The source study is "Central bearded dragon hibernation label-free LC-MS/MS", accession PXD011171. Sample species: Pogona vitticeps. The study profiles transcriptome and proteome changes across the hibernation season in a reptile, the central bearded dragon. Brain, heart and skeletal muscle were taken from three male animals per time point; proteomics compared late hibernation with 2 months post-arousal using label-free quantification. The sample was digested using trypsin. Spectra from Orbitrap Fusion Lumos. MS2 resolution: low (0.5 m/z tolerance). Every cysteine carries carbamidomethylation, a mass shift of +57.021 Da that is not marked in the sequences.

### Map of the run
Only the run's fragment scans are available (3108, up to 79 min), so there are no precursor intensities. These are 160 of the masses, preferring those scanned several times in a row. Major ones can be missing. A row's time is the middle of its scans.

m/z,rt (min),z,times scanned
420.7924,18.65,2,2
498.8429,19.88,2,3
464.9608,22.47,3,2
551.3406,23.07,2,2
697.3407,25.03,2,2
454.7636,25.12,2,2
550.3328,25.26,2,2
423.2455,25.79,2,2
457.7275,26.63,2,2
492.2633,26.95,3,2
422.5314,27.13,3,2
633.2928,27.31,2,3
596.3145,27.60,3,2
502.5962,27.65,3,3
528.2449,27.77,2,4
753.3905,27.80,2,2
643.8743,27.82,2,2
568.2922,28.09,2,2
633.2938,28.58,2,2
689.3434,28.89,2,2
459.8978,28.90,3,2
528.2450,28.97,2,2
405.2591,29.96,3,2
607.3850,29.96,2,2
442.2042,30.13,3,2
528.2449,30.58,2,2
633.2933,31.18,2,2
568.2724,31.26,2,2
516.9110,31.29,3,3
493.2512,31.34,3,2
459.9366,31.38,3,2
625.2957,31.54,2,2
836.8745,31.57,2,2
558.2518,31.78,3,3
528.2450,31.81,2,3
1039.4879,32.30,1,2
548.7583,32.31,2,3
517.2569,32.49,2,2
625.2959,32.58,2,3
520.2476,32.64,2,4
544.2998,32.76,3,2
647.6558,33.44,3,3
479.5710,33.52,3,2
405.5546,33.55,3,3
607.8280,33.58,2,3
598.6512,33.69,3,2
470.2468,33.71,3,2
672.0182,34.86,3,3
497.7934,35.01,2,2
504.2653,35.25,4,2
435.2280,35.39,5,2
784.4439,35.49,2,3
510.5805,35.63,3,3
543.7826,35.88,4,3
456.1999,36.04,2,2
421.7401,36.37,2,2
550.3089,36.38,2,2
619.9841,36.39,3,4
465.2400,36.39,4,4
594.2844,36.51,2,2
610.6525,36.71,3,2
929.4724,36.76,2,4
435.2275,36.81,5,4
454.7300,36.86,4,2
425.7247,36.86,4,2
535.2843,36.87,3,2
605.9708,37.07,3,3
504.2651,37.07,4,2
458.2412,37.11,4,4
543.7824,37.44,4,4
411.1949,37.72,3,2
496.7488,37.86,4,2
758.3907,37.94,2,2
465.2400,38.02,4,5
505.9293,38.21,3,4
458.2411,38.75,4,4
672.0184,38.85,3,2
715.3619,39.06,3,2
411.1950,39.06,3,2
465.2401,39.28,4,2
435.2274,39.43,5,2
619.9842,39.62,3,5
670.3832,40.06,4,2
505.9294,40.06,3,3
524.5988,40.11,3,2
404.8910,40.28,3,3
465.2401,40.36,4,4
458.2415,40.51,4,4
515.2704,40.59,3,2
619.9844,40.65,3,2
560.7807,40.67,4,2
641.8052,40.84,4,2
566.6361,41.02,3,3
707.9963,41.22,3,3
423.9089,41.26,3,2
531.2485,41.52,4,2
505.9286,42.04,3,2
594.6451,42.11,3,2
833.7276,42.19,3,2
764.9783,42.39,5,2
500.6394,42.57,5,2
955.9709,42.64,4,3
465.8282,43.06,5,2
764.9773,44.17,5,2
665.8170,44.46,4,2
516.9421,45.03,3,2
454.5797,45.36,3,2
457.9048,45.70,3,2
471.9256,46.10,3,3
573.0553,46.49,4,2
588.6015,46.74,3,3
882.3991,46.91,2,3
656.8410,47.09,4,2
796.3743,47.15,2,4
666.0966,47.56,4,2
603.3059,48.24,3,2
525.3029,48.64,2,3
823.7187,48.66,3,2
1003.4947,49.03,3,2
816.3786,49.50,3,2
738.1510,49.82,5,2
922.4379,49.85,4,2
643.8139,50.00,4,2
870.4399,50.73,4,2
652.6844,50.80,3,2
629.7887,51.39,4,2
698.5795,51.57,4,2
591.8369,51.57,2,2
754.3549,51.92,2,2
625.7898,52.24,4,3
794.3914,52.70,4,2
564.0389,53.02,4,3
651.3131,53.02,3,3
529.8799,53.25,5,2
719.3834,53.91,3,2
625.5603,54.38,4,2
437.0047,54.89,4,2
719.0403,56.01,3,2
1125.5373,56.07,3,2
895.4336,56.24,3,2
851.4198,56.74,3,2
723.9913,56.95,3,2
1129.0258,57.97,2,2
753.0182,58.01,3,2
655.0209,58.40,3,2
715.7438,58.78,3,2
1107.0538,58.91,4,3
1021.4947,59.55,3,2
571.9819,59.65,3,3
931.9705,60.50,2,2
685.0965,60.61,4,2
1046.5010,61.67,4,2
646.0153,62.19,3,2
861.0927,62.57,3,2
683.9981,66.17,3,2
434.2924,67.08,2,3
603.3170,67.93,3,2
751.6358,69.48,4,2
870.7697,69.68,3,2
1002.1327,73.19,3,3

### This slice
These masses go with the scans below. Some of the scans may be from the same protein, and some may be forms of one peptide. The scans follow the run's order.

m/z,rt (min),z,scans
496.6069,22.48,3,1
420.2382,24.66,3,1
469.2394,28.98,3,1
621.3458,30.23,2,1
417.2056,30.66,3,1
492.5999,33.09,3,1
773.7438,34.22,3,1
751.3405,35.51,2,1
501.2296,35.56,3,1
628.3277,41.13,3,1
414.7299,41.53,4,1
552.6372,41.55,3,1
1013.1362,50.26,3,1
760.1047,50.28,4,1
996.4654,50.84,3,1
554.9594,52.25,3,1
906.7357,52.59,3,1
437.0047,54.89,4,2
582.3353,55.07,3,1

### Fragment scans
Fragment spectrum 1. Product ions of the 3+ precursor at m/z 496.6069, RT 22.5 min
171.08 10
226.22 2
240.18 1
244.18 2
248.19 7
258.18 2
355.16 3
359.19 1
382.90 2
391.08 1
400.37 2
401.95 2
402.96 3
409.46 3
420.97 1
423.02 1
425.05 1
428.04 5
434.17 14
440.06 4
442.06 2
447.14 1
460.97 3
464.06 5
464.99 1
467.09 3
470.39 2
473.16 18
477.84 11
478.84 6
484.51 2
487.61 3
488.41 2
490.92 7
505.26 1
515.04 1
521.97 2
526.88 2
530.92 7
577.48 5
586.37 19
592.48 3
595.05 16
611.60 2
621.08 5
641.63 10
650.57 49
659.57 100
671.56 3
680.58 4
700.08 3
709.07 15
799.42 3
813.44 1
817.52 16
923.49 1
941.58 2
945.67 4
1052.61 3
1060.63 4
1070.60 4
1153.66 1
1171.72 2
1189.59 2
Assignments: 248.19 -> y2 +TK, 592.48 -> y5 +SKE, 817.52 -> y7 +PK, 409.46 -> y7^2, 945.67 -> y8 +K, 1060.63 -> y9 +D, 530.92 -> y9^2, 595.05 -> y10^2 +Q, 659.57 -> y11^2 +E, 709.07 -> y12^2 +V, 171.08 -> b2 +AV, 621.08 -> b11^2, 671.56 -> b12^2 +T, 650.57 -> y11-18^2, 700.08 -> y12-18^2, 473.16 -> y12^3 or y8^2
Proposed peptides:
1. AVEQDKPKSKETK (99%)
Source protein: Triadin (TRDN, A0ABM5G6J2)

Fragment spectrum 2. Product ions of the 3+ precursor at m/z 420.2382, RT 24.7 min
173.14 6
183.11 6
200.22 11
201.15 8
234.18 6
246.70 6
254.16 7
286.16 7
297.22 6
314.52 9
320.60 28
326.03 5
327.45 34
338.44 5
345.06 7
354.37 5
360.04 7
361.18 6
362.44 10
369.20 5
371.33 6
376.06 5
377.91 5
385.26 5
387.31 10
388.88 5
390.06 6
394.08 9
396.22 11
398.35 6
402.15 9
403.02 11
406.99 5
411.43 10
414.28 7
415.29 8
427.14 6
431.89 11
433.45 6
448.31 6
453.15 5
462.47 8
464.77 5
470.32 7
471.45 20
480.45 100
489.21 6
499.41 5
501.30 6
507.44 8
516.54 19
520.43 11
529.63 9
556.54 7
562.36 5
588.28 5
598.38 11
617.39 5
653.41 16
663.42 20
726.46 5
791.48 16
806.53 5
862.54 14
Assignments: 234.18 -> y2 +SK, 433.45 -> y4 +AK, 562.36 -> y5 +E, 663.42 -> y6 +T, 791.48 -> y7 +K, 396.22 -> y7^2, 862.54 -> y8 +A, 431.89 -> y8^2, 480.45 -> y9^2 +P, 320.60 -> y9^3, 415.29 -> y4-18, 387.31 -> y7-18^2, 471.45 -> y9-18^2, 183.11 -> b2-18, 173.14 -> a2
Proposed peptides:
1. EAVPAKTEAKSK (99%)
Source protein: Large ribosomal subunit protein uL23 (RPL23A, A0A6J0UEN7)

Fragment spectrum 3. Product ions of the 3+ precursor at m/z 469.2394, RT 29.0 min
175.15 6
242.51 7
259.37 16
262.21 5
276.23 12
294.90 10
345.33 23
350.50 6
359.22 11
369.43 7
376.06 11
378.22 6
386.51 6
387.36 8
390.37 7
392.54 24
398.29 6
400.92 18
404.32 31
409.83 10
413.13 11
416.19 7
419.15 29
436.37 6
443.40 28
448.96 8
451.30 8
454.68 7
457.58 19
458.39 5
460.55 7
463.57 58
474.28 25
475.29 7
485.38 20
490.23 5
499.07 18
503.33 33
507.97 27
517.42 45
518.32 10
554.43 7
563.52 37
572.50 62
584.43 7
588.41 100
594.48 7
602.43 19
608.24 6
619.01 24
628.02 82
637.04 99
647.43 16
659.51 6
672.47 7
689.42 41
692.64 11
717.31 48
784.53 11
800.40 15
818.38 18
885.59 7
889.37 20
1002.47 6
Assignments: 175.15 -> y1 +R, 276.23 -> y2 +T, 404.32 -> y3 +K, 517.42 -> y4 +L, 259.37 -> y4^2, 588.41 -> y5 +A, 689.42 -> y6 +T, 345.33 -> y6^2, 474.28 -> b4, 717.31 -> b6 +NE, 818.38 -> b7 +T, 889.37 -> b8 +A, 1002.47 -> b9 +L, 387.36 -> y3-17, 672.47 -> y6-17, 800.40 -> b7-18, 436.37 -> b8-18^2, 294.90 -> b5^2 or y5^2, 359.22 -> b3 or b6^2, 400.92 -> b7-18^2 or y7-18^2, 409.83 -> b7^2 or y7^2, 463.57 -> p-18^3, 475.29 -> b4+i, 518.32 -> y4+i
Proposed peptides:
1. RSDDNETALKTR (99%)
Source protein: Adenylate kinase 2, mitochondrial (AK2, A0A6J0U8C5)

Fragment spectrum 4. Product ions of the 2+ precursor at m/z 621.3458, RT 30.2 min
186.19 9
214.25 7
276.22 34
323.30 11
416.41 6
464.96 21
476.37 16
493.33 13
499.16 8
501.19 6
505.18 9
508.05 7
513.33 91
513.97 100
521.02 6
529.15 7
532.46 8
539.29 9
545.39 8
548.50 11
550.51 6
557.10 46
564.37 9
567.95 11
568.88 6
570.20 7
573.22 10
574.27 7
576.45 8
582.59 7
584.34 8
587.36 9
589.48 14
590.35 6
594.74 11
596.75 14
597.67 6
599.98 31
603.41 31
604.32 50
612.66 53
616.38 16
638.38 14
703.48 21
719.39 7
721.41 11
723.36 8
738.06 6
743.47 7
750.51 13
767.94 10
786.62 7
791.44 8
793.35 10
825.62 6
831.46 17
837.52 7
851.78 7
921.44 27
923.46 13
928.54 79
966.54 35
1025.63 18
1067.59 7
Assignments: 276.22 -> y2 +TR, 476.37 -> y4 +AE, 604.32 -> y5 +K, 703.48 -> y6 +V, 831.46 -> y7 +K, 416.41 -> y7^2, 928.54 -> y8 +P, 464.96 -> y8^2, 1025.63 -> y9 +P, 513.33 -> y9^2, 557.10 -> y10^2 +S, 539.29 -> b5, 638.38 -> b6 +V, 837.52 -> b8 +KA, 966.54 -> b9 +E, 1067.59 -> b10 +T, 587.36 -> y5-17, 612.66 -> p-18^2
Proposed peptides:
1. [Acetyl]-SSPPKVKAETR (99%)
Source protein: Death-associated protein 1 (DAP, A0A6J0VEH7)

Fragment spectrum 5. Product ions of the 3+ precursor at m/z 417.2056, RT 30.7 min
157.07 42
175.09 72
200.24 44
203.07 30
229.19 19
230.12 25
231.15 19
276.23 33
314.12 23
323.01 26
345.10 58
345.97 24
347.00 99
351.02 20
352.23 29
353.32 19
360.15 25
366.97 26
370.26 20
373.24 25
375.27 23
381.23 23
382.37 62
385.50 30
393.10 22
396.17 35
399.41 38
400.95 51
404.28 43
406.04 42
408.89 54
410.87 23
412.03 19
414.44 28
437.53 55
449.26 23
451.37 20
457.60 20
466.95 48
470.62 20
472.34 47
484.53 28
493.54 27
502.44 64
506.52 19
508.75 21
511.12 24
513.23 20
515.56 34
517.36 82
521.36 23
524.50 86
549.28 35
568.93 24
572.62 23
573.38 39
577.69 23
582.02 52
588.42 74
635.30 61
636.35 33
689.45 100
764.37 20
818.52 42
Against scan 3, the neutral mass is about 156.10 Da lighter. Recurring here: scan 3's y2, y3, y4, y5, y6 and y6^2.
Assignments: 276.23 -> y2 +TR, 404.28 -> y3 +K, 517.36 -> y4 +L, 588.42 -> y5 +A, 689.45 -> y6 +T, 345.10 -> y6^2, 818.52 -> y7 +E, 466.95 -> y8^2 +N, 524.50 -> y9^2 +D, 582.02 -> y10^2 +D, 203.07 -> b2 +SD, 175.09 -> y1 or a2
Proposed peptides:
1. SDDNETALKTR (99%)
Source protein: Adenylate kinase 2, mitochondrial (AK2, A0A6J0U8C5)

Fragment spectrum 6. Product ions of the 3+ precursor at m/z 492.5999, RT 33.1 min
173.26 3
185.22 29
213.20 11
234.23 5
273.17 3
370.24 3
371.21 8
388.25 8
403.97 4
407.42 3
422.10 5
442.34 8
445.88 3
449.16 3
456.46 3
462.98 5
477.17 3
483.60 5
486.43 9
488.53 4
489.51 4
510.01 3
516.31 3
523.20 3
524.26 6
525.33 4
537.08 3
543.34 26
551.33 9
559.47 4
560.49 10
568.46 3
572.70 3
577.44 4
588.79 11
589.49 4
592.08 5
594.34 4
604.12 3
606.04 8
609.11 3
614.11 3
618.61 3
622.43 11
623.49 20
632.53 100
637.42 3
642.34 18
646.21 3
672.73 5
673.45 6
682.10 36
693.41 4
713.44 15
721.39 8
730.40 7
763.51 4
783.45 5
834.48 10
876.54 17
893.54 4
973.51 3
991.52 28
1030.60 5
Assignments: 234.23 -> y2 +SK, 371.21 -> y3 +H, 442.34 -> y4 +A, 543.34 -> y5 +T, 642.34 -> y6 +V, 713.44 -> y7 +A, 876.54 -> y8 +Y, 991.52 -> y9 +D, 560.49 -> y10^2 +K, 588.79 -> y11^2 +G, 632.53 -> y12^2 +S, 682.10 -> y13^2 +V, 213.20 -> b2 +IV, 763.51 -> b7, 834.48 -> b8 +A, 973.51 -> y9-18, 551.33 -> y10-18^2, 623.49 -> y12-18^2, 185.22 -> a2
Proposed peptides:
1. IVSGKDYAVTAHSK (99%)
Source protein: L-lactate dehydrogenase (LOC110088549, A0A6J0V0Z8)

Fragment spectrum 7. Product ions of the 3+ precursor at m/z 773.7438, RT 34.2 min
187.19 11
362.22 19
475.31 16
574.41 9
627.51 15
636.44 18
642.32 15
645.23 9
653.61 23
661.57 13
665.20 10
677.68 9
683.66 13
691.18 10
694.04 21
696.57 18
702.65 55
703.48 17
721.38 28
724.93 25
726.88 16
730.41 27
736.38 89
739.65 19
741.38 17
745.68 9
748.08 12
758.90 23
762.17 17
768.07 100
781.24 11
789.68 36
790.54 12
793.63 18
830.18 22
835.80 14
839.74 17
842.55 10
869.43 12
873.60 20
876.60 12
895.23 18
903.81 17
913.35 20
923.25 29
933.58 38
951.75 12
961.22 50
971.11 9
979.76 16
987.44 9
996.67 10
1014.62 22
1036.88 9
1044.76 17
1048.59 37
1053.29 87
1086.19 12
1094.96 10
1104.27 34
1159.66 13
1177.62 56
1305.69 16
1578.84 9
Assignments: no assignments
Proposed peptides: unidentified

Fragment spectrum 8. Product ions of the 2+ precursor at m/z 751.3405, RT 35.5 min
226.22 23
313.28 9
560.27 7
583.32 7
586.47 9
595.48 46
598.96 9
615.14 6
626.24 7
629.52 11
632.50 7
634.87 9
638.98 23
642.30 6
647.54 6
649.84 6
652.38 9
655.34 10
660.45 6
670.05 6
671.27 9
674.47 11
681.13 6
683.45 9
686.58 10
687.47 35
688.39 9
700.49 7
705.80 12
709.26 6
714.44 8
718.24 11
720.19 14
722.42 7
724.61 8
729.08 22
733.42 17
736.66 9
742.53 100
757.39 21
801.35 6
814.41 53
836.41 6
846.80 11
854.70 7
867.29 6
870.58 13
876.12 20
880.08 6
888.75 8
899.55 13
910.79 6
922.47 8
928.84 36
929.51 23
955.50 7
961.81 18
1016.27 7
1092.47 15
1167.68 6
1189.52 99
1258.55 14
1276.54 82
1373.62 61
Assignments: 700.49 -> y5, 757.39 -> y6 +G, 814.41 -> y7 +G, 929.51 -> y8 +D, 1092.47 -> y9 +Y, 1189.52 -> y10 +P, 595.48 -> y10^2, 1276.54 -> y11 +S, 638.98 -> y11^2, 1373.62 -> y12 +P, 687.47 -> y12^2, 226.22 -> b2 +KP, 313.28 -> b3 +S, 688.39 -> b6 +PYD, 1167.68 -> b11, 586.47 -> y10-18^2, 1258.55 -> y11-18, 671.27 -> b6-17, 660.45 -> a6, 742.53 -> p-18^2
Proposed peptides:
1. KPSPYDGGTYTCR (99%)
Source protein: Myosin-binding protein C, slow-type isoform X1 (MYBPC1, A0A6J0U5T7)

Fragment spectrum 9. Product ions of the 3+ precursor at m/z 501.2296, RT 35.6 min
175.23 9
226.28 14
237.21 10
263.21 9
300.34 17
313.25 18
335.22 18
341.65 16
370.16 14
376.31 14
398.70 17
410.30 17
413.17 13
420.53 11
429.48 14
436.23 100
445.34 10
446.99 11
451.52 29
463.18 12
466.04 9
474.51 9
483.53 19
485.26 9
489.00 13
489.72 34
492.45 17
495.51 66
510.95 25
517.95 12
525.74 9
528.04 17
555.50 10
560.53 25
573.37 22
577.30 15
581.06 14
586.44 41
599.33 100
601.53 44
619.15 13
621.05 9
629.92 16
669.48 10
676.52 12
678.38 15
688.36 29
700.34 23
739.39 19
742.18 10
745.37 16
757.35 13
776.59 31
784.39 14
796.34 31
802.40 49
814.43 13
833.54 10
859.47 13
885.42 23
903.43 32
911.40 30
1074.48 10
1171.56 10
The same neutral mass as scan 8, at another charge and at about the same time. Recurring here: that scan's b2, b3, b6, y5, y6 and y7.
Assignments: 175.23 -> y1 +R, 335.22 -> y2 +C, 436.23 -> y3 +T, 599.33 -> y4 +Y, 300.34 -> y4^2, 700.34 -> y5 +T, 757.35 -> y6 +G, 814.43 -> y7 +G, 226.28 -> b2 +KP, 313.25 -> b3 +S, 410.30 -> b4 +P, 573.37 -> b5 +Y, 688.36 -> b6 +D, 745.37 -> b7 +G, 802.40 -> b8 +G, 903.43 -> b9 +T, 739.39 -> y6-18, 911.40 -> y8-18, 1074.48 -> y9-18, 1171.56 -> y10-18, 586.44 -> y10-18^2, 784.39 -> b8-18, 885.42 -> b9-18, 495.51 -> p-18^3
Proposed peptides:
1. KPSPYDGGTYTCR (99%)
Source protein: Myosin-binding protein C, slow-type isoform X1 (MYBPC1, A0A6J0U5T7)

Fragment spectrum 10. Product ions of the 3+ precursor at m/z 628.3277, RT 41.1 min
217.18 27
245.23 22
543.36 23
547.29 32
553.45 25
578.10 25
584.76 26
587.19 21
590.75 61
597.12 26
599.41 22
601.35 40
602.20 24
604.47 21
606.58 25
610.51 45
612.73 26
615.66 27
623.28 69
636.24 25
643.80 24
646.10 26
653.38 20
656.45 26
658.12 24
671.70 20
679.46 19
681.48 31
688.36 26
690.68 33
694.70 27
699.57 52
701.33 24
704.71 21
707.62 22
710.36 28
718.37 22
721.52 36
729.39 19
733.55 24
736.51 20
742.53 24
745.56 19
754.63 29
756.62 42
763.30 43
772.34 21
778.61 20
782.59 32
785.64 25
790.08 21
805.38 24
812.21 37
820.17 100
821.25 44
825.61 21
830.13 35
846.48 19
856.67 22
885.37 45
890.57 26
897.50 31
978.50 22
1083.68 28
Assignments: 610.51 -> y5, 681.48 -> y6 +A, 782.59 -> y7 +T, 897.50 -> y8 +D, 1083.68 -> y10 +GE, 578.10 -> y11^2 +A, 699.57 -> y13^2 +NE, 763.30 -> y14^2 +K, 820.17 -> y15^2 +L, 547.29 -> y15^3, 885.37 -> y16^2 +M, 590.75 -> y16^3, 245.23 -> b2 +IM, 754.63 -> y14-18^2, 217.18 -> a2
Proposed peptides:
1. IMLKNEAGEDTAHVNIK (99%)
Source protein: Myosin-binding protein C, slow-type isoform X1 (MYBPC1, A0A6J0U5T7)

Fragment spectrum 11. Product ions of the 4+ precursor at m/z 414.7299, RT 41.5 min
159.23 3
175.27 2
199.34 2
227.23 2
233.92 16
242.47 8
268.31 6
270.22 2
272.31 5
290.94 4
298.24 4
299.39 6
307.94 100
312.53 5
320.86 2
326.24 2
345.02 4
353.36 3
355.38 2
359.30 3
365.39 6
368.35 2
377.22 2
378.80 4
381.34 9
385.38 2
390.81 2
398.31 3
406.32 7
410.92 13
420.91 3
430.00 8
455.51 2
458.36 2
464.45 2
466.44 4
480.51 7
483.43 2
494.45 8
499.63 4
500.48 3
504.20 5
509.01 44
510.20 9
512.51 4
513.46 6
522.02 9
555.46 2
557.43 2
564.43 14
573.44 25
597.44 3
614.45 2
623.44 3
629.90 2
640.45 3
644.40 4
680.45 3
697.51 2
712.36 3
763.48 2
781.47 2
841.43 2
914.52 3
Assignments: 272.31 -> y2 +PR, 614.45 -> y4 +WR, 307.94 -> y4^2, 509.01 -> y8^2, 573.44 -> y9^2 +E, 629.90 -> y10^2 +I, 398.31 -> b3 +KRL, 640.45 -> b5 +IE, 697.51 -> b6 +G, 522.02 -> b9^2 +TED, 564.43 -> y9-18^2, 381.34 -> b3-17, 494.45 -> b4-17, 159.23 -> immonium W
Proposed peptides:
1. KRLIEGTEDWRPR (99%)
Source protein: PDZ and LIM domain protein 7 (PDLIM7, A0ABM5FKV2)

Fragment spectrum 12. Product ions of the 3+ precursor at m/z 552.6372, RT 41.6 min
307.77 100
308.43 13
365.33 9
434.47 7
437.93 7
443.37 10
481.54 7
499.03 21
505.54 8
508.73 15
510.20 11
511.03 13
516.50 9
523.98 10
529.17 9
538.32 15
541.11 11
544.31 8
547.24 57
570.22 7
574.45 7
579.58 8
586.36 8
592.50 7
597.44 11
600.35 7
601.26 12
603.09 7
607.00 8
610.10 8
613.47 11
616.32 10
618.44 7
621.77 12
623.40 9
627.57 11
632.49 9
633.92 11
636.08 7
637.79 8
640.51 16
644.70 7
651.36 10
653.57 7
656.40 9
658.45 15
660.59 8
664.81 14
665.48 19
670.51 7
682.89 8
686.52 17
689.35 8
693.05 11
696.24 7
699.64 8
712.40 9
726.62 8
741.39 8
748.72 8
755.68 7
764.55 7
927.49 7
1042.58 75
The same neutral mass as scan 11, at another charge and at about the same time. Recurring here: that scan's b5, y4^2 and y8^2.
Assignments: 307.77 -> y4^2, 365.33 -> y5^2 +D, 508.73 -> y8^2 +GTE, 686.52 -> y11^2 +LIE, 764.55 -> y12^2 +R, 510.20 -> y12^3, 640.51 -> b5, 927.49 -> b8 +GTE, 1042.58 -> b9 +D, 693.05 -> b11^2 +WR, 741.39 -> b12^2 +P, 597.44 -> y4-17, 712.40 -> y5-17, 623.40 -> b5-17
Proposed peptides:
1. KRLIEGTEDWRPR (99%)
Source protein: PDZ and LIM domain protein 7 (PDLIM7, A0ABM5FKV2)

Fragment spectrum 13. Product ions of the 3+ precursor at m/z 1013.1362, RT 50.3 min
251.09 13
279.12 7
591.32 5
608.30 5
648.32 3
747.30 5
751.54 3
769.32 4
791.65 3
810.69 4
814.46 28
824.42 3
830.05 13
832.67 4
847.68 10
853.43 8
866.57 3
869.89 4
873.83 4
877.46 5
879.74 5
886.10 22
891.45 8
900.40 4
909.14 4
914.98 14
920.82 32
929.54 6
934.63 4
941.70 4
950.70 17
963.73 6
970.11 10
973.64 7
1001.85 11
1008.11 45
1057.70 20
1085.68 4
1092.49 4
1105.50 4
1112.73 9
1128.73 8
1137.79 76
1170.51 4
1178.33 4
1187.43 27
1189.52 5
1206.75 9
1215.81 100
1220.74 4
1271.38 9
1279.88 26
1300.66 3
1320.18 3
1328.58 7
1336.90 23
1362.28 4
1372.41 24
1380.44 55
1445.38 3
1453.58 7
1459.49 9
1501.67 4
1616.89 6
Relative to scan 8, the neutral mass is about 1535.72 Da heavier. Shared peaks include that scan's y7, y8, y9 and y10.
Assignments: 814.46 -> y7, 929.54 -> y8 +D, 1092.49 -> y9 +Y, 1189.52 -> y10 +P, 1501.67 -> y13 +KPS, 751.54 -> y13^2, 886.10 -> y15^2 +IR, 950.70 -> y16^2 +E, 1057.70 -> y18^2 +TL, 1137.79 -> y19^2 +C, 1187.43 -> y20^2 +V, 1215.81 -> y21^2 +G, 1279.88 -> y22^2 +Q, 853.43 -> y22^3, 1336.90 -> y23^2 +N, 891.45 -> y23^3, 920.82 -> y24^3 +S, 1453.58 -> y25^2 +F, 279.12 -> b2 +MF, 608.30 -> b5 +SNQ, 973.64 -> b17^2, 1112.73 -> b19^2 +YD, 1206.75 -> y21-18^2, 847.68 -> y22-18^3, 648.32 -> b6-17, 747.30 -> b7-17, 251.09 -> a2, 1380.44 -> y24^2 or b12
Proposed peptides:
1. MFSNQGVCTLEIRKPSPYDGGTYTCR (99%)
Source protein: Myosin-binding protein C, slow-type isoform X1 (MYBPC1, A0A6J0U5T7)

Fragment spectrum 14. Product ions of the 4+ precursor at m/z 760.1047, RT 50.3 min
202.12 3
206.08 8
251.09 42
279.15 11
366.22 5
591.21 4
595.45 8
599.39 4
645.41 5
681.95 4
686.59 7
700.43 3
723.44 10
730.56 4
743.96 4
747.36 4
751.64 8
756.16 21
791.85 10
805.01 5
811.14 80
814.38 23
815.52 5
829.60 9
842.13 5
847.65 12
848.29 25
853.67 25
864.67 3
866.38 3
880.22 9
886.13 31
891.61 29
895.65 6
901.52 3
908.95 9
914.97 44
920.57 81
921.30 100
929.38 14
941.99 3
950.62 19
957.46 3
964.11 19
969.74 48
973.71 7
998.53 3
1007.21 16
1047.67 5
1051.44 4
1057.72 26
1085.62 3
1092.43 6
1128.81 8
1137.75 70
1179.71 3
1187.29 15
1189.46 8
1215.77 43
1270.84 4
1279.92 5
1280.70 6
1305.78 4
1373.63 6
Same neutral mass as scan 13, at another charge and at about the same time. The peaks in common include that scan's y18^2, y19^2, y20^2, y21^2, y22^2, y22^3, y23^3 and y24^3.
Assignments: 599.39 -> y4, 700.43 -> y5 +T, 814.38 -> y7 +GG, 929.38 -> y8 +D, 1092.43 -> y9 +Y, 1189.46 -> y10 +P, 595.45 -> y10^2, 1373.63 -> y12 +PS, 751.64 -> y13^2 +K, 829.60 -> y14^2 +R, 886.13 -> y15^2 +I, 950.62 -> y16^2 +E, 1007.21 -> y17^2 +L, 1057.72 -> y18^2 +T, 1137.75 -> y19^2 +C, 1187.29 -> y20^2 +V, 791.85 -> y20^3, 1215.77 -> y21^2 +G, 811.14 -> y21^3, 1279.92 -> y22^2 +Q, 853.67 -> y22^3, 891.61 -> y23^3 +N, 920.57 -> y24^3 +S, 969.74 -> y25^3 +F, 279.15 -> b2 +MF, 366.22 -> b3 +S, 973.71 -> b17^2, 1128.81 -> y19-18^2, 847.65 -> y22-18^3, 747.36 -> b7-17, 251.09 -> a2, 815.52 -> y7+i
Proposed peptides:
1. MFSNQGVCTLEIRKPSPYDGGTYTCR (99%)
Source protein: Myosin-binding protein C, slow-type isoform X1 (MYBPC1, A0A6J0U5T7)

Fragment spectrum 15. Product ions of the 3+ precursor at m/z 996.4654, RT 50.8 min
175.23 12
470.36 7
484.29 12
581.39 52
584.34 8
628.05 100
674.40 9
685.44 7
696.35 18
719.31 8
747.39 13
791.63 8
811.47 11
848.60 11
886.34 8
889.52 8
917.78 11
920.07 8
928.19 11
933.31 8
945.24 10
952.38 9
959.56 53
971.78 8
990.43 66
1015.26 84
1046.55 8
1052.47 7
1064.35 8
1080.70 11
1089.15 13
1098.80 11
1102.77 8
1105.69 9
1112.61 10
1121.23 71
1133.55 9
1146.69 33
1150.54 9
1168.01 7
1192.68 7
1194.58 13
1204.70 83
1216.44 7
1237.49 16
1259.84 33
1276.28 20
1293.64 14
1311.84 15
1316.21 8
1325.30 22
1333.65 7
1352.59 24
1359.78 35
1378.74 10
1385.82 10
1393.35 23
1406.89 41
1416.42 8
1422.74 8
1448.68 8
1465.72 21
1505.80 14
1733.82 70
Assignments: 175.23 -> y1 +R, 581.39 -> y5, 696.35 -> y6 +D, 811.47 -> y7 +D, 484.29 -> y8^2 +R, 628.05 -> y11^2 +SAE, 685.44 -> y12^2 +D, 791.63 -> y14^2 +VI, 928.19 -> y16^2 +CL, 971.78 -> y17^2 +S, 1015.26 -> y18^2 +S, 1121.23 -> y20^2 +PD, 1259.84 -> y22^2 +NY, 1359.78 -> y24^2 +AE, 470.36 -> b4, 747.39 -> b6 +NY, 959.56 -> b8 +PD, 1046.55 -> b9 +S, 1133.55 -> b10 +S, 1293.64 -> b11 +C, 1505.80 -> b13 +LV, 1733.82 -> b15 +ID, 1089.15 -> b19^2, 1146.69 -> b20^2 +D, 1276.28 -> b23^2 +DSG, 1150.54 -> y10-17, 1352.59 -> y12-17, 1465.72 -> y13-17, 1105.69 -> a10, 1378.74 -> a12, 584.34 -> b5 or y10^2, 1406.89 -> b12 or b25^2, 990.43 -> p-18^3
Proposed peptides:
1. IRAENYPDSSCLVIDSAERDDSGVYR (99%)
Source protein: Myosin-binding protein C, slow-type isoform X1 (MYBPC1, A0A6J0U5T7)

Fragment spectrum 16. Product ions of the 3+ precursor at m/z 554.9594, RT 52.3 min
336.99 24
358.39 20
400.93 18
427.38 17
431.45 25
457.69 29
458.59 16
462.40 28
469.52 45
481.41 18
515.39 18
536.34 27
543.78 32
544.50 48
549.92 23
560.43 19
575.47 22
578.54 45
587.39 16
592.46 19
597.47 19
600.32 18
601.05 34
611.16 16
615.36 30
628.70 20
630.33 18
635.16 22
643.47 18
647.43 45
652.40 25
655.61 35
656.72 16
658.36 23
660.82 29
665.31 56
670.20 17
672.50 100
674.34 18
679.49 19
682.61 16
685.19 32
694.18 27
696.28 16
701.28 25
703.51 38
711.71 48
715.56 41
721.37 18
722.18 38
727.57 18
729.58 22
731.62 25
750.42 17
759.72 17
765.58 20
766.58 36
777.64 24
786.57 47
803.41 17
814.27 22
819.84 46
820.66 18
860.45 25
Assignments: 462.40 -> y4, 575.47 -> y5 +L, 672.50 -> y6 +P, 803.41 -> y7 +M, 711.71 -> y13^2, 860.45 -> b8, 701.28 -> b13^2
Proposed peptides:
1. LQGGKDFNMPLSISR (99%)
Source protein: PDZ and LIM domain protein 7 (PDLIM7, A0ABM5FKV2)

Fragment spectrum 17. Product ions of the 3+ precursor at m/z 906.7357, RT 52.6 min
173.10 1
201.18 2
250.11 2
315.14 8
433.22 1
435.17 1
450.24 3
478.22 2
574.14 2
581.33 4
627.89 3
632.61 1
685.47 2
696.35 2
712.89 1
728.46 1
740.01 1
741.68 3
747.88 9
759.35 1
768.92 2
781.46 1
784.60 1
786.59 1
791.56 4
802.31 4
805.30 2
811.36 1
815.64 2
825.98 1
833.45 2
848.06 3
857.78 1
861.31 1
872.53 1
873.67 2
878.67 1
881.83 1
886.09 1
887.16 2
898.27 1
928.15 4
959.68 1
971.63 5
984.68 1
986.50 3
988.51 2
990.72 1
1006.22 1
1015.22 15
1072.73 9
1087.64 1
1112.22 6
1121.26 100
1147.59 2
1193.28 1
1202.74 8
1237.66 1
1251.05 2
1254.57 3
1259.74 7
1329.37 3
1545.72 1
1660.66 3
Against scan 15, the neutral mass is about 269.19 Da lighter. Recurring here: scan 15's y5, y11^2, y14^2, y16^2, y17^2, y18^2, y20^2 and y22^2. Shifted by that mass: that scan's b4 to 201.18 (b2 here), b6 to 478.22 (b4 here).
Assignments: 581.33 -> y5, 1254.57 -> y11, 627.89 -> y11^2, 791.56 -> y14^2 +VID, 848.06 -> y15^2 +L, 928.15 -> y16^2 +C, 971.63 -> y17^2 +S, 1015.22 -> y18^2 +S, 1072.73 -> y19^2 +D, 1121.26 -> y20^2 +P, 747.88 -> y20^3, 1202.74 -> y21^2 +Y, 802.31 -> y21^3, 1259.74 -> y22^2 +N, 201.18 -> b2 +AE, 315.14 -> b3 +N, 478.22 -> b4 +Y, 1112.22 -> y20-18^2, 450.24 -> a4
Proposed peptides:
1. AENYPDSSCLVIDSAERDDSGVYR (99%)
Source protein: Myosin-binding protein C, slow-type isoform X1 (MYBPC1, A0A6J0U5T7)

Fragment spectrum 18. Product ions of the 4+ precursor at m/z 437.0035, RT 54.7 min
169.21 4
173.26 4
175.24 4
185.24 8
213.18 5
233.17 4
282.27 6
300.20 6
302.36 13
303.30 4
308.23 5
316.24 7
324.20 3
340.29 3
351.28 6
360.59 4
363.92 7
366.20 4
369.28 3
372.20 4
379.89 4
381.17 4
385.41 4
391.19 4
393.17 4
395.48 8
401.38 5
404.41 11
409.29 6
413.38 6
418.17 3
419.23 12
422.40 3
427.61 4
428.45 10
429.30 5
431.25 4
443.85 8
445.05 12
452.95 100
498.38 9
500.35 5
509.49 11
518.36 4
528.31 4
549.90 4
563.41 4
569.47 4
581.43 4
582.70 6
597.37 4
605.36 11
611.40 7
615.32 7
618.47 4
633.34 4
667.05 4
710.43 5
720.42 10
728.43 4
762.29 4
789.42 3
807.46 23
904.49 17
Assignments: 431.25 -> y3 +KKR, 518.36 -> y4 +S, 605.36 -> y5 +S, 720.42 -> y6 +D, 807.46 -> y7 +S, 404.41 -> y7^2, 904.49 -> y8 +P, 452.95 -> y8^2, 302.36 -> y8^3, 509.49 -> y9^2 +L, 618.47 -> y11^2 +AF, 445.05 -> y12^3 +P, 213.18 -> b2 +LV, 300.20 -> b3 +S, 581.43 -> b6 +LPA, 728.43 -> b7 +F, 789.42 -> y7-18, 443.85 -> y8-18^2, 563.41 -> b6-18, 710.43 -> b7-18, 185.24 -> a2
Proposed peptides:
1. LVSLPAFLPSDSSKKR (99%)
Source protein: PDZ and LIM domain protein 7 (PDLIM7, A0ABM5FKV2)

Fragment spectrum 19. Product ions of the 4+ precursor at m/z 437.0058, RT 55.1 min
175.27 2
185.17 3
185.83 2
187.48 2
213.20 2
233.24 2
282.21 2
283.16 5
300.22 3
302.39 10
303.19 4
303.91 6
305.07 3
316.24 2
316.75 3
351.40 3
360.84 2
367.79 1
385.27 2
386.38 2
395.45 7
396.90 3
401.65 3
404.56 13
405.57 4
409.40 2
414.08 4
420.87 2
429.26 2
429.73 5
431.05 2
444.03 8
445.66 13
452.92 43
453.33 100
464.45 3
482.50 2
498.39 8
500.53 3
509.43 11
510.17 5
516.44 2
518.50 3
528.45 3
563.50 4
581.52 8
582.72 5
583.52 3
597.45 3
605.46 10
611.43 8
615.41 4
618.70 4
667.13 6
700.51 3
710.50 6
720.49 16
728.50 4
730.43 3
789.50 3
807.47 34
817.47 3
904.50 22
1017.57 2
Same precursor as scan 18 and at about the same time. The peaks in common include that scan's y5, y6, y7, y7^2, y8, y8^2, y8^3 and y9^2.
Assignments: 175.27 -> y1 +R, 605.46 -> y5, 720.49 -> y6 +D, 807.47 -> y7 +S, 404.56 -> y7^2, 904.50 -> y8 +P, 452.92 -> y8^2, 302.39 -> y8^3, 1017.57 -> y9 +L, 509.43 -> y9^2, 667.13 -> y12^2 +PAF, 213.20 -> b2 +LV, 300.22 -> b3 +S, 581.52 -> b6 +LPA, 728.50 -> b7 +F, 789.50 -> y7-18, 282.21 -> b3-18, 563.50 -> b6-18, 710.50 -> b7-18, 185.17 -> a2, 700.51 -> a7
Proposed peptides:
1. LVSLPAFLPSDSSKKR (99%)
Source protein: PDZ and LIM domain protein 7 (PDLIM7, A0ABM5FKV2)

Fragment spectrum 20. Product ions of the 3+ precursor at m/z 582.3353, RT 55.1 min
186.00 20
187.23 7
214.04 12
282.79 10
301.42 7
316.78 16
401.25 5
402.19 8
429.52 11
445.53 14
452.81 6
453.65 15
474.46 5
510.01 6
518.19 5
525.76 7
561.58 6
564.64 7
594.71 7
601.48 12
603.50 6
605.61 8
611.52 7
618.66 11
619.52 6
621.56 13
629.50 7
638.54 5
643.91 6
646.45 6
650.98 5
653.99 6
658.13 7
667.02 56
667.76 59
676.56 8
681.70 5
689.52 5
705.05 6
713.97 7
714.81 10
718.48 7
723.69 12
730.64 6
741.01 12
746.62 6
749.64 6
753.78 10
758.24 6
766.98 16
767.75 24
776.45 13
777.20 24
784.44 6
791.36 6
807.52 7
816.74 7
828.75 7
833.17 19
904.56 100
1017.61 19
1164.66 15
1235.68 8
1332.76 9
The same neutral mass as scan 18, in a different charge state and at about the same time. The peaks in common include scan 18's y8, y8^2 and y11^2.
Assignments: 904.56 -> y8, 452.81 -> y8^2, 1017.61 -> y9 +L, 1164.66 -> y10 +F, 1235.68 -> y11 +A, 618.66 -> y11^2, 1332.76 -> y12 +P, 667.02 -> y12^2, 723.69 -> y13^2 +L, 766.98 -> y14^2 +S, 816.74 -> y15^2 +V, 777.20 -> b15-18^2, 605.61 -> b12-18^2 or y5
Proposed peptides:
1. LVSLPAFLPSDSSKKR (99%)
Source protein: PDZ and LIM domain protein 7 (PDLIM7, A0ABM5FKV2)

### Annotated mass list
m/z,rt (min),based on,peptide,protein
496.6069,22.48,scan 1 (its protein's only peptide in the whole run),AVEQDKPKSKETK,TRDN (rests on one peptide)
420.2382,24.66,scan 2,EAVPAKTEAKSK,RPL23A
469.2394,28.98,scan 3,RSDDNETALKTR,AK2
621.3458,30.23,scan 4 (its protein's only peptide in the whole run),[Acetyl]-SSPPKVKAETR,DAP (rests on one peptide)
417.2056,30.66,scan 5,SDDNETALKTR,AK2
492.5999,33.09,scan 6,IVSGKDYAVTAHSK,L-lactate dehydrogenase (A0A6J0V0Z8)
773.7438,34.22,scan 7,no label,-
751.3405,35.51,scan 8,KPSPYDGGTYTCR,MYBPC1
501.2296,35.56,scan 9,KPSPYDGGTYTCR,MYBPC1
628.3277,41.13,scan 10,IMLKNEAGEDTAHVNIK,MYBPC1
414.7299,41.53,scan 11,KRLIEGTEDWRPR,PDLIM7
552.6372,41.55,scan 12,KRLIEGTEDWRPR,PDLIM7
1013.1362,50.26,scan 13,MFSNQGVCTLEIRKPSPYDGGTYTCR,MYBPC1
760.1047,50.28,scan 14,MFSNQGVCTLEIRKPSPYDGGTYTCR,MYBPC1
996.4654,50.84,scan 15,IRAENYPDSSCLVIDSAERDDSGVYR,MYBPC1
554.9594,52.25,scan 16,LQGGKDFNMPLSISR,PDLIM7
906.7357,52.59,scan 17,AENYPDSSCLVIDSAERDDSGVYR,MYBPC1
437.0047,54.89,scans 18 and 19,LVSLPAFLPSDSSKKR,PDLIM7
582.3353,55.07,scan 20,LVSLPAFLPSDSSKKR,PDLIM7

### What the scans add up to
- Scans 3 and 5: 2 peptides of Adenylate kinase 2, mitochondrial (AK2, A0A6J0U8C5). These scans cover residues 180-191 of its 244 residues.
- Scans 8, 9, 10, 13, 14, 15 and 17: 5 peptides of Myosin-binding protein C, slow-type isoform X1 (MYBPC1, A0A6J0U5T7). These scans cover residues 623-665 and 1167-1192 of its 1243 residues.
- Scans 11, 12, 16, 18, 19 and 20: 3 peptides of PDZ and LIM domain protein 7 (PDLIM7, A0ABM5FKV2). These scans cover residues 21-35 and 194-220 of its 520 residues.